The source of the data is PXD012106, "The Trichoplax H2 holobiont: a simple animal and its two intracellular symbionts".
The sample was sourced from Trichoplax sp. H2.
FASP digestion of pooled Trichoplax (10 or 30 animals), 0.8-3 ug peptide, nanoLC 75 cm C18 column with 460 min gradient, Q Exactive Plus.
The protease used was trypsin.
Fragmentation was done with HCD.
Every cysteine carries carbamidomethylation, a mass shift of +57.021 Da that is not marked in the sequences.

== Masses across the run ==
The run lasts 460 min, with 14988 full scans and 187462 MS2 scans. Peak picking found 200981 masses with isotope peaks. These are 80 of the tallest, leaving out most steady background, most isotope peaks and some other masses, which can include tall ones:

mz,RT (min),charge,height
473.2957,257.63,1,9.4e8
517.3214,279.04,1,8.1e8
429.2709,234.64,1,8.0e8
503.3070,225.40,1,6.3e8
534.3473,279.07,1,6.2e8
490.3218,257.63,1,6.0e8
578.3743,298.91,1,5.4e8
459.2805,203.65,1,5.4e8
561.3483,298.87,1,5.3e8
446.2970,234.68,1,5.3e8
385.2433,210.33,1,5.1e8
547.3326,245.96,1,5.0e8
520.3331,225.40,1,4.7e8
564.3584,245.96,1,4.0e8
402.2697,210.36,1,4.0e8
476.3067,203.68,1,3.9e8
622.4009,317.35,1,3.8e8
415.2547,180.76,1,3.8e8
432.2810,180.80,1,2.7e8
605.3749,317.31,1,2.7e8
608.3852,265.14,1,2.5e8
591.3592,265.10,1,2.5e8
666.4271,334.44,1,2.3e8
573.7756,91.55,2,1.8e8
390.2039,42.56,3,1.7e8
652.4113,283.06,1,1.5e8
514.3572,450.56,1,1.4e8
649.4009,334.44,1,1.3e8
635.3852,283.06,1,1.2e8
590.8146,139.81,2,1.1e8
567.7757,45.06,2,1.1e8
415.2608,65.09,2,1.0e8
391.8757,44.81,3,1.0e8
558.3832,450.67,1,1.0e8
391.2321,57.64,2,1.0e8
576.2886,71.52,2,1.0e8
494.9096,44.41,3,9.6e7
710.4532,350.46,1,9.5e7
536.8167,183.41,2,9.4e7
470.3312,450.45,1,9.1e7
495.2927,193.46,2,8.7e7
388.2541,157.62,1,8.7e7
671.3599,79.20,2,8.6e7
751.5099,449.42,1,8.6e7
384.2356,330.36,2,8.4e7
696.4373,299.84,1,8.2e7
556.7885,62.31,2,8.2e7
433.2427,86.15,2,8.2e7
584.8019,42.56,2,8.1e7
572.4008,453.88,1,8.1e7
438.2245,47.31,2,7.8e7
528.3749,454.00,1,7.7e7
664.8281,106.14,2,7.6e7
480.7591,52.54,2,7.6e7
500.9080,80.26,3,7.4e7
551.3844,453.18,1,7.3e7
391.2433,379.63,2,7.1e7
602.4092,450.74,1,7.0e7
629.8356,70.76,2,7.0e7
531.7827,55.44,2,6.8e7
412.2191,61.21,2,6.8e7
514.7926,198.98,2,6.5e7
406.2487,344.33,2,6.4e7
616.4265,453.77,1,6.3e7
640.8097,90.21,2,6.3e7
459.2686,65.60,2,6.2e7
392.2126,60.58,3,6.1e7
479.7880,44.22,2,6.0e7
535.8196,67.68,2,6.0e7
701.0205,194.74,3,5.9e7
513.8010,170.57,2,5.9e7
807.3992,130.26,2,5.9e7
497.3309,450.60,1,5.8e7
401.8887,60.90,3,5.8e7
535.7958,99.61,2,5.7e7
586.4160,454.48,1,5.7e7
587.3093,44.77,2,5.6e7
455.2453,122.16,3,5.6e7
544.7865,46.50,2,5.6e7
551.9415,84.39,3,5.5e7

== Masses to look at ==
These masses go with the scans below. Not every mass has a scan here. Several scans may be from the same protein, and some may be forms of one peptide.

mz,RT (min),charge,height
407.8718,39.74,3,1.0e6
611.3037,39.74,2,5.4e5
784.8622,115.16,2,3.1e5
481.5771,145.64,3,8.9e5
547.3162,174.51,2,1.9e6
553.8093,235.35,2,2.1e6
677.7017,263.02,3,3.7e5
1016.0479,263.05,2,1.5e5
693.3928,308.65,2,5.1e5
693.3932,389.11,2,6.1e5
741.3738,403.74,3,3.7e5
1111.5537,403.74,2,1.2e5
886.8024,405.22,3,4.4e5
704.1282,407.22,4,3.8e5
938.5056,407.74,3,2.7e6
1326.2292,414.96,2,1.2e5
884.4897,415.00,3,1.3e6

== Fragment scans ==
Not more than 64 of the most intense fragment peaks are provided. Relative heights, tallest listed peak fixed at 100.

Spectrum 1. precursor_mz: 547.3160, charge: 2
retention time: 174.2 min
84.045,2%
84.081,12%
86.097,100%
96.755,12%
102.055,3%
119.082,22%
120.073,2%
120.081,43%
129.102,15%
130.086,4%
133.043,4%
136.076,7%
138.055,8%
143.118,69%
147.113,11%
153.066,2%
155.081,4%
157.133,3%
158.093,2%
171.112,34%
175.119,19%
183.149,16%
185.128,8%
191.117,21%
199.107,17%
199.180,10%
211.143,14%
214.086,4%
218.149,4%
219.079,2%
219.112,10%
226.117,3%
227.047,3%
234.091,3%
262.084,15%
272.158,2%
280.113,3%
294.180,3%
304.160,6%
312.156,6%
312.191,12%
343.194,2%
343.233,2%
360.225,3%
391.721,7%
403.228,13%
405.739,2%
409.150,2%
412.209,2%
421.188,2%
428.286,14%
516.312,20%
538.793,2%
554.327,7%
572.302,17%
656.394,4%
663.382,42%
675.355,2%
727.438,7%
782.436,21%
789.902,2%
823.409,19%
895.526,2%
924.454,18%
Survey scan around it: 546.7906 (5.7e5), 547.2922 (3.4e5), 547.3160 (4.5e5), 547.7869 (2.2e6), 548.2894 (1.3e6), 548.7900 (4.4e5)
Assigned peaks:
ion	m/z
y1	147.11
y3	360.23
y5	572.30
y6²⁺	343.19
y7	782.44
y7²⁺	391.72
y8	895.53
b2	199.11
b3	312.19
y1-H2O	129.10
y1-NH3	130.09
b3-H2O	294.18
a2	171.11
parent-NH3²⁺	538.79
int PDV	312.16
immonium K-NH3	84.08
immonium L/I	86.10
Best hit: TPLPLPDVNK
Certainty: very strong, 99%
Other possibilities: nothing close
Source protein: Alanine--glyoxylate aminotransferase 2, mitochondrial (TRIADDRAFT_63204, B3RJD8, Trichoplax adhaerens)
Apparently also in the isolation window: GITCFIVER, 2+, precursor 547.79. Ions: y1 175.12, b3 272.16, y2 304.16, y3 403.23, y4 516.31, y5 663.38, y6 823.41, y7 924.45

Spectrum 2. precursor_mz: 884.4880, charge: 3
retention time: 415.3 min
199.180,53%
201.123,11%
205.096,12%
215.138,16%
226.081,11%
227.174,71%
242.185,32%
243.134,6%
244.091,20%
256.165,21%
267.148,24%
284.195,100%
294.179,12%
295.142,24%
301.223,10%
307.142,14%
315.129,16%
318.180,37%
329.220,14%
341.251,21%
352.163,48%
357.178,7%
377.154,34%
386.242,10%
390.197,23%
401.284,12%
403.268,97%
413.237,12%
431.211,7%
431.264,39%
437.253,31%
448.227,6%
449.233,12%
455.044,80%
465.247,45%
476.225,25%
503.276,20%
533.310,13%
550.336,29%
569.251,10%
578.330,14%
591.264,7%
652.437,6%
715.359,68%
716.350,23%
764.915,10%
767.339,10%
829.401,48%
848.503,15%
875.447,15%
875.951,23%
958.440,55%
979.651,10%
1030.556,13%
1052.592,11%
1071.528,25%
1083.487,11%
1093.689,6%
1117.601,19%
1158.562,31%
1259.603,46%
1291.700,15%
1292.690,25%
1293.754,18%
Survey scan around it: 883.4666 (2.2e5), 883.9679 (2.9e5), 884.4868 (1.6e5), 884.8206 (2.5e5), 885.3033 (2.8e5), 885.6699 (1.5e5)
Assigned peaks:
ion	m/z
y3	390.20
y4	503.28
y6	715.36
y7	829.40
y8	958.44
y9	1071.53
y10	1158.56
y11	1259.60
b2	242.19
b3	341.25
b6	652.44
b9	979.65
b10	1093.69
int NEA	315.13
int INE	357.18
int PTIT	413.24
int TSLE	431.21
int PDLNE	569.25
Best hit: IKVPTITLINEAVTSLENPDLNEK
Certainty: very strong, 99%
Other possibilities: nothing close
Source protein: Uncharacterized protein (TRIADDRAFT_60356, B3S7Z9, Trichoplax adhaerens)

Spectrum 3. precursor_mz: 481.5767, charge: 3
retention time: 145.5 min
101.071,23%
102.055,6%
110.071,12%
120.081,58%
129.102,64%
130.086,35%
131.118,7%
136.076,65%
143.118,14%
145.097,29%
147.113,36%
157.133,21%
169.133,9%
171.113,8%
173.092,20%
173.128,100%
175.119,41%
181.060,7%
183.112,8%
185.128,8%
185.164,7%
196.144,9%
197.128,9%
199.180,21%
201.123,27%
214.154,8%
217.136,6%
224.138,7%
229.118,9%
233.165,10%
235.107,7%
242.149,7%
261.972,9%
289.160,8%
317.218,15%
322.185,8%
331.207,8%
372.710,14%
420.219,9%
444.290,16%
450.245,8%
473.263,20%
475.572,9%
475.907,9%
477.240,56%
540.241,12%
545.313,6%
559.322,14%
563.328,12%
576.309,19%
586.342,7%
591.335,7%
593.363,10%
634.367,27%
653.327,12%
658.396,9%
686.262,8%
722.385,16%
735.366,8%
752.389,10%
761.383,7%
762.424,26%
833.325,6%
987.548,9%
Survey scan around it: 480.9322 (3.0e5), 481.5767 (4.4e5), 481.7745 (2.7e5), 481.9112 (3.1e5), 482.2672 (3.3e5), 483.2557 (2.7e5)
Assigned peaks:
ion	m/z
y1	147.11
y3	317.22
y5	593.36
y1-H2O	129.10
y1-NH3	130.09
b6-NH3	686.26
b7-NH3	833.33
a1	101.07
parent-H2O³⁺	475.57
parent-NH3³⁺	475.91
immonium E	102.06
immonium F	120.08
immonium Y	136.08
Best hit: QDSEKDFLYGIK
Certainty: strong, 90%
Other possibilities: nothing close
Source protein: Uncharacterized protein (TRIADDRAFT_60356, B3S7Z9, Trichoplax adhaerens)
Apparently also in the isolation window: SSIHDIVLVGGSTR, 3+, precursor 480.93. Ions: y1 175.12, y4 420.22, y5 477.24, b5 540.24, y6 576.31, b6 653.33, b7 752.39

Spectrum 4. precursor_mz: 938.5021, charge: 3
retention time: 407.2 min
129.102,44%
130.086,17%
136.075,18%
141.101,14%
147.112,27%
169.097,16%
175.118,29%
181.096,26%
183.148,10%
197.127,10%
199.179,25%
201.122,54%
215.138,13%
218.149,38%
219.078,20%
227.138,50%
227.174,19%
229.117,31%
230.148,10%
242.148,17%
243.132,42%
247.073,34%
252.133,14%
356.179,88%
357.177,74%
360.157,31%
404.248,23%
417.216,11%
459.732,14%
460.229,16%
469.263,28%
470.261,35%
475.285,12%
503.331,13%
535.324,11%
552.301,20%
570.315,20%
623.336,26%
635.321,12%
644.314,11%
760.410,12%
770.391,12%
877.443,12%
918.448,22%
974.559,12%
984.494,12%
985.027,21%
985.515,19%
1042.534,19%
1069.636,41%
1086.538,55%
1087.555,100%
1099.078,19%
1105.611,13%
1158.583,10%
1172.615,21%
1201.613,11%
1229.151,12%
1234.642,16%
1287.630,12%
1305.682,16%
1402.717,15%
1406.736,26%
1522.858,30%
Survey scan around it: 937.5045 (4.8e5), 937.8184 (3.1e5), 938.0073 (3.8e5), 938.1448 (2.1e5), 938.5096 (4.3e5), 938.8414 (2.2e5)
Assigned peaks:
ion	m/z
y1	175.12
y4	503.33
y9	1069.64
y9²⁺	535.32
y13	1522.86
y17²⁺	985.03
y18²⁺	1042.53
y19²⁺	1099.08
y20²⁺	1172.62
y21²⁺	1229.15
b2	229.12
b3	357.18
b4	470.26
a2	201.12
Best hit: DLQLFIDGCTKPENLPLLQDTVKR
Certainty: strong, 90%
Other possibilities: nothing close
Source protein: Uncharacterized protein (TRIADDRAFT_60356, B3S7Z9, Trichoplax adhaerens)

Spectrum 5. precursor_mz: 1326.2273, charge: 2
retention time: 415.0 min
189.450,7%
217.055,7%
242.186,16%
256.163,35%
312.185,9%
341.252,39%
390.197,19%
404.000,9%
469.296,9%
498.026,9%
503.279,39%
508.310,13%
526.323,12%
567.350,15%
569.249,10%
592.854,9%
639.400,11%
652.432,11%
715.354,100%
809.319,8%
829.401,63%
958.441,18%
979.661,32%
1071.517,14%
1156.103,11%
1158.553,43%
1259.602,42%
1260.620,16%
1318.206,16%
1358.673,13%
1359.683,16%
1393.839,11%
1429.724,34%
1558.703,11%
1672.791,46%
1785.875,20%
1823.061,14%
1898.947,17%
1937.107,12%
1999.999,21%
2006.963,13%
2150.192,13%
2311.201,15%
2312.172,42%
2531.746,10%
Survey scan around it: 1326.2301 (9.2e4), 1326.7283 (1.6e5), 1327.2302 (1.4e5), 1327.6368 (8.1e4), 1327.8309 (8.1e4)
Same neutral mass as scan 2, at another charge and at about the same time. Recurring here: scan 2's y3, y4, y6, y7, y8, y9, y10 and y11.
Assigned peaks:
ion	m/z
y3	390.20
y4	503.28
y6	715.35
y7	829.40
y8	958.44
y9	1071.52
y10	1158.55
y11	1259.60
y12	1358.67
y13	1429.72
y15	1672.79
y16	1785.88
y17	1898.95
y18	2000.00
y21	2311.20
y21²⁺	1156.10
b2	242.19
b3	341.25
b6	652.43
b9	979.66
b17	1823.06
b18	1937.11
int PTITL	526.32
int PDLNE	569.25
int PTITLI	639.40
y12 iso1	1359.68
Best hit: IKVPTITLINEAVTSLENPDLNEK
Certainty: very strong, 99%
Other possibilities: nothing close
Source protein: Uncharacterized protein (TRIADDRAFT_60356, B3S7Z9, Trichoplax adhaerens)

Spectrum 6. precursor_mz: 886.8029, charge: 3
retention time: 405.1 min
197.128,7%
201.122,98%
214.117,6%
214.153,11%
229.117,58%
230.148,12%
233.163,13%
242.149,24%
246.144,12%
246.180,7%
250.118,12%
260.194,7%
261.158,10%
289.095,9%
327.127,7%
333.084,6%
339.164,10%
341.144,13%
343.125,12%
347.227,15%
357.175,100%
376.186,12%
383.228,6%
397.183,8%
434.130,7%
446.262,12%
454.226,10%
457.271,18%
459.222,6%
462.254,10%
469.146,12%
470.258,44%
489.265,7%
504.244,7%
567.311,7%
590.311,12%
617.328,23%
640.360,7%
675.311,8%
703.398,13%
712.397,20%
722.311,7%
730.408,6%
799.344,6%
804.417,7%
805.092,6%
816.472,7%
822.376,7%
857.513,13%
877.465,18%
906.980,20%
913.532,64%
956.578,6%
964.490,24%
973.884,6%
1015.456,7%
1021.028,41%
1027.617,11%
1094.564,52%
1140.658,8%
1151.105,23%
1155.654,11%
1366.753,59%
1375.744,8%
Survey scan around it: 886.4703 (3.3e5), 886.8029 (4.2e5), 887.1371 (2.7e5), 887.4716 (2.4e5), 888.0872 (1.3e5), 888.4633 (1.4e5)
Assigned peaks:
ion	m/z
y2	246.18
y3	347.23
y4	462.25
y5	590.31
y6	703.40
y7	816.47
y8	913.53
y8²⁺	457.27
y10	1140.66
y12	1366.75
y16²⁺	906.98
y17²⁺	964.49
y18²⁺	1021.03
y19²⁺	1094.56
y20²⁺	1151.11
b2	229.12
b3	357.18
b4	470.26
b5	617.33
b6	730.41
b3-H2O	339.16
b6-H2O	712.40
a2	201.12
int LQ-CO	214.15
int TK	230.15
int LF-CO	233.16
int LQ	242.15
int LF	261.16
int DGC	333.08
int PEN	341.14
int FID	376.19
int DGCT	434.13
int PENL	454.23
int LFID	489.27
int PLLQD	567.31
Best hit: DLQLFIDGCTKPENLPLLQDTVK isolated at M+1
Certainty: very strong, 99%
Other possibilities: nothing close
Source protein: Uncharacterized protein (TRIADDRAFT_60356, B3S7Z9, Trichoplax adhaerens)

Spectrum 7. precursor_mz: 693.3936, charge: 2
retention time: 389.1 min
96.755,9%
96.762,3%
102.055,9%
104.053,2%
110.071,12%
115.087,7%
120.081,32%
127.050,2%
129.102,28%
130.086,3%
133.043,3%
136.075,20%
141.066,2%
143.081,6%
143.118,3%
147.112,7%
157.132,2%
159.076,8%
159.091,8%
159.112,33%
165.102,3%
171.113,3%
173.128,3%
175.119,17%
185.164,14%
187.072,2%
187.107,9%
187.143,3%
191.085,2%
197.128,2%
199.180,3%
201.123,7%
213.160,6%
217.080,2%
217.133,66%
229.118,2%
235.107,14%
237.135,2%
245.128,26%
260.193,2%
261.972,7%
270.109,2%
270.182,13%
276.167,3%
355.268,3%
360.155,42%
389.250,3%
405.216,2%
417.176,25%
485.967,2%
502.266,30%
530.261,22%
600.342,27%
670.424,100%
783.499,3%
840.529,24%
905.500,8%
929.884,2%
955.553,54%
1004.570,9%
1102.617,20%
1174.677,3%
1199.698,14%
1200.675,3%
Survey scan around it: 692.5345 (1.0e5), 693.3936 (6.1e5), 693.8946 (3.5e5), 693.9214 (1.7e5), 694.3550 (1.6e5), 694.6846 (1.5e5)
Assigned peaks:
ion	m/z
y1	175.12
y2	276.17
y3	389.25
y6	670.42
y8	840.53
y9	955.55
y10	1102.62
y11²⁺	600.34
b2	187.11
a2	159.11
int GL-CO	143.12
int GL	171.11
int VP	197.13
int PF-CO	217.13
int PF	245.13
int PFD	360.16
int PFDG	417.18
int PFDGL	530.26
immonium F	120.08
Best hit: SVPFDGLPALLTR
Certainty: very strong, 99%
Other possibilities: nothing close
Source protein: Uncharacterized protein (TRIADDRAFT_60356, B3S7Z9, Trichoplax adhaerens)

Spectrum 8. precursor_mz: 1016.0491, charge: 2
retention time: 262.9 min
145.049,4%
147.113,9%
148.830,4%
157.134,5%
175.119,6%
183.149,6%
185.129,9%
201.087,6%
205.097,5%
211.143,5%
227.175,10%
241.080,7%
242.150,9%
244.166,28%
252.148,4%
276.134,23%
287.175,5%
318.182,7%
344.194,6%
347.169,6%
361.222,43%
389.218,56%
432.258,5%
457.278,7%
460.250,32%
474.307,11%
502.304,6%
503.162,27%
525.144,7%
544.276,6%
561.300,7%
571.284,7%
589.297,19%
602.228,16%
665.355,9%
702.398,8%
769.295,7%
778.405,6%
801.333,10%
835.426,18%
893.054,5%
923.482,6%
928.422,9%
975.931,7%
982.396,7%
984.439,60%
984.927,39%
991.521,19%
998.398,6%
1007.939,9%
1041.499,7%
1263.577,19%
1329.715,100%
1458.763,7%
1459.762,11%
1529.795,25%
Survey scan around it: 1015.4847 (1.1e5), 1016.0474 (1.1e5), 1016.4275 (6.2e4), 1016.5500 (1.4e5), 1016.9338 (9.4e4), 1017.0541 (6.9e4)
Assigned peaks:
ion	m/z
y1	147.11
y2	244.17
y7	778.41
y8	835.43
y10	991.52
y13	1329.72
y13²⁺	665.36
y14	1458.76
y15	1529.80
b2	185.13
b3	242.15
b4	389.22
b5	502.30
a2	157.13
a4	361.22
a5	474.31
int AGF	276.13
int GFI	318.18
y14 iso1	1459.76
Best hit: IAGFIAEPIQGVGGSVQYPK
Certainty: very strong, 99%
Other possibilities: nothing close
Source protein: Alanine--glyoxylate aminotransferase 2, mitochondrial (TRIADDRAFT_63204, B3RJD8, Trichoplax adhaerens)

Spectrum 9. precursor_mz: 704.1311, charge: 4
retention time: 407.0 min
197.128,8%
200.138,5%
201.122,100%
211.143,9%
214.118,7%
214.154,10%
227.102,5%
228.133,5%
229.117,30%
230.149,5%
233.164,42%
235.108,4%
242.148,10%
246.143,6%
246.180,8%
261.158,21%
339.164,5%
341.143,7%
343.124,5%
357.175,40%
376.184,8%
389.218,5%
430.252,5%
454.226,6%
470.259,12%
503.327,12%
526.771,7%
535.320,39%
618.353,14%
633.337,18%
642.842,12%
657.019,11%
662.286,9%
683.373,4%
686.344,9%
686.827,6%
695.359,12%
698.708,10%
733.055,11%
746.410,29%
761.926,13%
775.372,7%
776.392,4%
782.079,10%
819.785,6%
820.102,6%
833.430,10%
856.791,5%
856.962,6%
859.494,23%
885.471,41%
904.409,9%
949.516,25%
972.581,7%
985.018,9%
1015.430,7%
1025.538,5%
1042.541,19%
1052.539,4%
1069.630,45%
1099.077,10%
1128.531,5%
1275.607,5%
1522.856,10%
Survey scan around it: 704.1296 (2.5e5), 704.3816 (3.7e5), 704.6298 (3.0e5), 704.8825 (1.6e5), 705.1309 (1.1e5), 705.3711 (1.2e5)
Same neutral mass as scan 4, at another charge and at about the same time. The peaks in common include that scan's b4, y4, y9, y9²⁺, y13, y17²⁺, y18²⁺ and y19²⁺.
Assigned peaks:
ion	m/z
y4	503.33
y5	618.35
y6	746.41
y7	859.49
y7²⁺	430.25
y8	972.58
y9	1069.63
y9²⁺	535.32
y13	1522.86
y13²⁺	761.93
y17²⁺	985.02
y17³⁺	657.02
y18²⁺	1042.54
y18³⁺	695.36
y19²⁺	1099.08
y19³⁺	733.06
y20³⁺	782.08
b2	229.12
b3	357.18
b4	470.26
b3-H2O	339.16
b18-H2O²⁺	1025.54
a2	201.12
int NL-CO	200.14
int LP	211.14
int LQ-CO	214.15
int PE	227.10
int NL	228.13
int TK	230.15
int LF-CO	233.16
int LQ	242.15
int LF	261.16
int PEN	341.14
int FID	376.18
int QLF	389.22
int PENL	454.23
Best hit: DLQLFIDGCTKPENLPLLQDTVKR
Certainty: strong, 90%
Other possibilities: nothing close
Source protein: Uncharacterized protein (TRIADDRAFT_60356, B3S7Z9, Trichoplax adhaerens)

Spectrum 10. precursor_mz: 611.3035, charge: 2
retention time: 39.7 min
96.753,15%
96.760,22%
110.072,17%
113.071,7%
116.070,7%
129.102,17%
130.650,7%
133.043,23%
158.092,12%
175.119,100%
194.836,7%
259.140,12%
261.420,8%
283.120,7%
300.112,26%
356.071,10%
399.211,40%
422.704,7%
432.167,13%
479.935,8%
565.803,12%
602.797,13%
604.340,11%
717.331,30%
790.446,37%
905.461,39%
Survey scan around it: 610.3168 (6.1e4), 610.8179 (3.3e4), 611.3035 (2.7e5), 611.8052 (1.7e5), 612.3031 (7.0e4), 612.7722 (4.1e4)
Assigned peaks:
ion	m/z
y1	175.12
y5	604.34
y7	790.45
y8	905.46
b3	432.17
b6	717.33
y1-NH3	158.09
y2-NH3	259.14
b2-NH3	300.11
a1	133.04
parent-NH3²⁺	602.80
Best hit: CRDSVVQTTR
Certainty: very strong, 99%
Other possibilities: nothing close
Source protein: Alanine--glyoxylate aminotransferase 2, mitochondrial (TRIADDRAFT_63204, B3RJD8, Trichoplax adhaerens)

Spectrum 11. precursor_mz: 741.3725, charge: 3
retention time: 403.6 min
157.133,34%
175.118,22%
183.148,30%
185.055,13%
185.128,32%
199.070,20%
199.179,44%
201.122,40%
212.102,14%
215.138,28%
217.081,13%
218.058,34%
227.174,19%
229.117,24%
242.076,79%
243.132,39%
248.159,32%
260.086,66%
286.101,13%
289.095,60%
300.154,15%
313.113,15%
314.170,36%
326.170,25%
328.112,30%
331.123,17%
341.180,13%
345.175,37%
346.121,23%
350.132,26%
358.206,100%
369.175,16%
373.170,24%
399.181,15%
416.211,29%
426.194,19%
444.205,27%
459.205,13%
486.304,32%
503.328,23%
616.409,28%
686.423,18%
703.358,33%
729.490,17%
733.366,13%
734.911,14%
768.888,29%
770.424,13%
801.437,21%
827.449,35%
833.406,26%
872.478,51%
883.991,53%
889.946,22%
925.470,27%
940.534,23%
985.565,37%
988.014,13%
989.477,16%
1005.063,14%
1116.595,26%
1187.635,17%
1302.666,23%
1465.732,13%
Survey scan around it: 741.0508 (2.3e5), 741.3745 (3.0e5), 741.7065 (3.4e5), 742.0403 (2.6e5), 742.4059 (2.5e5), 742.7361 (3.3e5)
Assigned peaks:
ion	m/z
y3	358.21
y4	486.30
y6	686.42
y7	801.44
y8	872.48
y9	985.57
y10	1116.60
y11	1187.64
y12	1302.67
y13	1465.73
y13²⁺	733.37
y14²⁺	768.89
y15²⁺	833.41
y16²⁺	889.95
y17²⁺	925.47
b3	260.09
b4	373.17
b5	444.21
y3-NH3	341.18
b3-H2O	242.08
b5-H2O	426.19
a4	345.18
a5	416.21
int DLA	300.15
int ALE	314.17
int AYD	350.13
Best hit: GSDLALEAYDAMLADSIKPNK
Certainty: very strong, 99%
Other possibilities: nothing close
Source protein: Uncharacterized protein (TRIADDRAFT_60356, B3S7Z9, Trichoplax adhaerens)

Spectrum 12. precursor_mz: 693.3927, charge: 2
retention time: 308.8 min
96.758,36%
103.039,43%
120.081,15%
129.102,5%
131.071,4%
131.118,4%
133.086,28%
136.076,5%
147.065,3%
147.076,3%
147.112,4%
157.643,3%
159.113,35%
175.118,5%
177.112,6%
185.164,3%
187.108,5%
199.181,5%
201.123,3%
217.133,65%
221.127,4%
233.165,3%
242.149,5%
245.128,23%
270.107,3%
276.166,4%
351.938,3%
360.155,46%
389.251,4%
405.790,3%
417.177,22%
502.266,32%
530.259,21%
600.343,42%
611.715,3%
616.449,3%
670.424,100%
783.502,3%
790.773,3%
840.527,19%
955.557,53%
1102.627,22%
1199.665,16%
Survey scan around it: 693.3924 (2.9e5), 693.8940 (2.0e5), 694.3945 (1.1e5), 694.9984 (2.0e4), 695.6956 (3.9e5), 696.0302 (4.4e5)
The same precursor as scan 7, but 80 min earlier. Shared peaks include that scan's y1, y2, y3, y6, y8, y9, y10 and y11²⁺.
Assigned peaks:
ion	m/z
y1	175.12
y2	276.17
y3	389.25
y6	670.42
y7	783.50
y8	840.53
y9	955.56
y10	1102.63
y11	1199.67
y11²⁺	600.34
b2	187.11
a2	159.11
int PF-CO	217.13
int PF	245.13
int PFD	360.16
int PFDG	417.18
int PFDGL	530.26
immonium F	120.08
Best hit: SVPFDGLPALLTR
Certainty: very strong, 99%
Other possibilities: nothing close
Source protein: Uncharacterized protein (TRIADDRAFT_60356, B3S7Z9, Trichoplax adhaerens)

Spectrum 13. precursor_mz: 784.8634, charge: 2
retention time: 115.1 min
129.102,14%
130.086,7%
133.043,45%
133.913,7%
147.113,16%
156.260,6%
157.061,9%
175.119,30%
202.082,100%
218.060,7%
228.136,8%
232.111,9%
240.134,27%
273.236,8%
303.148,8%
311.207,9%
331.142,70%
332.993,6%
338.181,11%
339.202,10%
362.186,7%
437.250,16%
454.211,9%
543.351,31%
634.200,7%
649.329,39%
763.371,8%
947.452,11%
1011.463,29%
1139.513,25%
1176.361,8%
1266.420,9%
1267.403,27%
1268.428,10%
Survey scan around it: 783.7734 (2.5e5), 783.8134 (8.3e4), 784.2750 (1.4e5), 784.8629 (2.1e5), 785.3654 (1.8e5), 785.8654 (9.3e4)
Assigned peaks:
ion	m/z
y1	175.12
y2	338.18
y3	437.25
y5	649.33
y6	763.37
y8	1011.46
y9	1139.51
b3	331.14
y8-CH4SO	947.45
a3	303.15
immonium C(cam)	133.04
Best hit: LGCVQTM(ox)NPDVYR
Certainty: very strong, 99%
Other possibilities: nothing close
Source protein: Alanine--glyoxylate aminotransferase 2, mitochondrial (TRIADDRAFT_63204, B3RJD8, Trichoplax adhaerens)

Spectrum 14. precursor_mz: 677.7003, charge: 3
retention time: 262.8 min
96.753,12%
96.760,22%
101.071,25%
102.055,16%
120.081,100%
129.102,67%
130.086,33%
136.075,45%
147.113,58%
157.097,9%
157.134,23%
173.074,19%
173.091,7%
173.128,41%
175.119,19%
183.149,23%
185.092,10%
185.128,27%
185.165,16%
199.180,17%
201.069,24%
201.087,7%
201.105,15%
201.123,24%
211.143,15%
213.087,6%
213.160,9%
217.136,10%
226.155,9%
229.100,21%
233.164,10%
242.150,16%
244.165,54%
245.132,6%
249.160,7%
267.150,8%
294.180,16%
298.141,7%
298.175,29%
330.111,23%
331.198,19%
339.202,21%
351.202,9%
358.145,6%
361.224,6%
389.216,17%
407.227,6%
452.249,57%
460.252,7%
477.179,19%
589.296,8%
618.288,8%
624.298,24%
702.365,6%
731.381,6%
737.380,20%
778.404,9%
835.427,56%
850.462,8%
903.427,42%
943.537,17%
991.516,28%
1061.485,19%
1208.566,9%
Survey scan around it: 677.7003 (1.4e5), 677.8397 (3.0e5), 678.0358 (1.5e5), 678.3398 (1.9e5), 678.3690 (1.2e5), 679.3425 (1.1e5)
The same neutral mass as scan 8, at another charge and at about the same time. Recurring here: that scan's b2, b3, b4, y1, y2, y7, y8 and y10.
Assigned peaks:
ion	m/z
y1	147.11
y2	244.17
y3	407.23
y7	778.40
y8	835.43
y10	991.52
b2	185.13
b3	242.15
b4	389.22
y1-H2O	129.10
y1-NH3	130.09
y2-H2O	226.16
a2	157.13
a4	361.22
int AEP	298.14
int PIQ	339.20
immonium Q	101.07
immonium E	102.06
immonium F	120.08
immonium Y	136.08
Best hit: IAGFIAEPIQGVGGSVQYPK
Certainty: strong, 90%
Other possibilities: nothing close
Source protein: Alanine--glyoxylate aminotransferase 2, mitochondrial (TRIADDRAFT_63204, B3RJD8, Trichoplax adhaerens)

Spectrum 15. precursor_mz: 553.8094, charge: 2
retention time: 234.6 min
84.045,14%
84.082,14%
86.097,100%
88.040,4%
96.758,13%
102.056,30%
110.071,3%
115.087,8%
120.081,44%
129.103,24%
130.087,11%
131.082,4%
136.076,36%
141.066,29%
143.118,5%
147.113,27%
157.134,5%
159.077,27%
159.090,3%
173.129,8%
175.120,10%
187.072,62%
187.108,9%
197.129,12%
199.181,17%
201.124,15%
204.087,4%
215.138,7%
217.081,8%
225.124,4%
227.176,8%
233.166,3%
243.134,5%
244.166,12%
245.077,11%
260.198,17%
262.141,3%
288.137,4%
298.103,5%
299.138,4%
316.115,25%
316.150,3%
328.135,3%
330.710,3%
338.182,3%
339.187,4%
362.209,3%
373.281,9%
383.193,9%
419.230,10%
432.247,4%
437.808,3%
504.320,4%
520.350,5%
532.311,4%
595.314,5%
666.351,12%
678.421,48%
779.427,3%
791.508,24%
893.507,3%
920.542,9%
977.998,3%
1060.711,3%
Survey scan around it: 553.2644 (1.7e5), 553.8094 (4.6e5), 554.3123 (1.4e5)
Assigned peaks:
ion	m/z
y1	147.11
y2	260.20
y3	373.28
y4	520.35
y6	678.42
y7	791.51
y8	920.54
b2	187.07
b3	316.12
y1-H2O	129.10
y1-NH3	130.09
y6-H2O²⁺	330.71
b3-H2O	298.10
a2	159.08
int LL-CO	199.18
int EL-CO	215.14
int DE-CO	217.08
int EL-H2O	225.12
int LL	227.18
int EL	243.13
int DE	245.08
int TFL	362.21
int LGTF	419.23
immonium E-H2O	84.05
immonium K-NH3	84.08
immonium L/I	86.10
immonium D	88.04
immonium E	102.06
immonium F	120.08
Best hit: ADELGTFLLK
Certainty: very strong, 99%
Other possibilities: nothing close
Source protein: Alanine--glyoxylate aminotransferase 2, mitochondrial (TRIADDRAFT_63204, B3RJD8, Trichoplax adhaerens)

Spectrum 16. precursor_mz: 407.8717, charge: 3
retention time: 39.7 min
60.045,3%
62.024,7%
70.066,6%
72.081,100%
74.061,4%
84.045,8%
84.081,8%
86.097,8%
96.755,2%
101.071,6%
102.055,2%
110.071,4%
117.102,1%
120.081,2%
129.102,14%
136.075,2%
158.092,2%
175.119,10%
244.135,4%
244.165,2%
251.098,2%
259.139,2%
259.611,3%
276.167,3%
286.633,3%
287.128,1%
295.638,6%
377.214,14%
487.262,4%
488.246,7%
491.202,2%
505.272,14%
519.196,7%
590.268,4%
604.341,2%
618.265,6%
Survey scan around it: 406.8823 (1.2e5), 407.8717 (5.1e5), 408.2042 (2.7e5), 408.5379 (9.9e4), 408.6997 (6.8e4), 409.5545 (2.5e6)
Assigned peaks:
ion	m/z
y1	175.12
y2	276.17
y3	377.21
y4	505.27
y5	604.34
b4	519.20
b5	618.27
y1-NH3	158.09
y2-NH3	259.14
y4-H2O	487.26
y4-NH3	488.25
y4-H2O²⁺	244.14
b4-H2O²⁺	251.10
a4	491.20
a5	590.27
immonium S	60.05
immonium V	72.08
immonium T	74.06
immonium Q-NH3	84.05
immonium Q	101.07
Best hit: CRDSVVQTTR
Certainty: very strong, 99%
Other possibilities: nothing close
Source protein: Alanine--glyoxylate aminotransferase 2, mitochondrial (TRIADDRAFT_63204, B3RJD8, Trichoplax adhaerens)

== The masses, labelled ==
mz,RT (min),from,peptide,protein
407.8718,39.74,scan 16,CRDSVVQTTR,"Alanine--glyoxylate aminotransferase 2, mitochondrial (B3RJD8)"
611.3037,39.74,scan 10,CRDSVVQTTR,"Alanine--glyoxylate aminotransferase 2, mitochondrial (B3RJD8)"
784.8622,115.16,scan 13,LGCVQTM(ox)NPDVYR,"Alanine--glyoxylate aminotransferase 2, mitochondrial (B3RJD8)"
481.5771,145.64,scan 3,QDSEKDFLYGIK,Uncharacterized protein (B3S7Z9)
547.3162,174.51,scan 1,TPLPLPDVNK,"Alanine--glyoxylate aminotransferase 2, mitochondrial (B3RJD8)"
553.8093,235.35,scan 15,ADELGTFLLK,"Alanine--glyoxylate aminotransferase 2, mitochondrial (B3RJD8)"
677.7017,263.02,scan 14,IAGFIAEPIQGVGGSVQYPK,"Alanine--glyoxylate aminotransferase 2, mitochondrial (B3RJD8)"
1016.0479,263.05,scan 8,IAGFIAEPIQGVGGSVQYPK,"Alanine--glyoxylate aminotransferase 2, mitochondrial (B3RJD8)"
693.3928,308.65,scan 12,SVPFDGLPALLTR,Uncharacterized protein (B3S7Z9)
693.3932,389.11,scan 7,SVPFDGLPALLTR,Uncharacterized protein (B3S7Z9)
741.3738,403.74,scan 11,GSDLALEAYDAMLADSIKPNK,Uncharacterized protein (B3S7Z9)
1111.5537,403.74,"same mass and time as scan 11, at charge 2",GSDLALEAYDAMLADSIKPNK,Uncharacterized protein (B3S7Z9)
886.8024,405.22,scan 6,DLQLFIDGCTKPENLPLLQDTVK isolated at M+1,Uncharacterized protein (B3S7Z9)
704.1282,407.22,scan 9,DLQLFIDGCTKPENLPLLQDTVKR,Uncharacterized protein (B3S7Z9)
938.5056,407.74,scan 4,DLQLFIDGCTKPENLPLLQDTVKR,Uncharacterized protein (B3S7Z9)
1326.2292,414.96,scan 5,IKVPTITLINEAVTSLENPDLNEK,Uncharacterized protein (B3S7Z9)
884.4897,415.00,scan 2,IKVPTITLINEAVTSLENPDLNEK,Uncharacterized protein (B3S7Z9)

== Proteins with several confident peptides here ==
- Scans 1, 8, 10, 13, 14, 15 and 16: 5 peptides of Alanine--glyoxylate aminotransferase 2, mitochondrial (TRIADDRAFT_63204, B3RJD8, Trichoplax adhaerens). These scans cover residues 174-186, 194-203, 234-253, 359-368 and 402-411 of its 461 residues.
- Scans 2, 3, 4, 5, 6, 7, 9, 11 and 12: 6 peptides of Uncharacterized protein (TRIADDRAFT_60356, B3S7Z9, Trichoplax adhaerens). These scans cover residues 98-121, 127-139, 218-238, 251-262 and 326-349 of its 372 residues.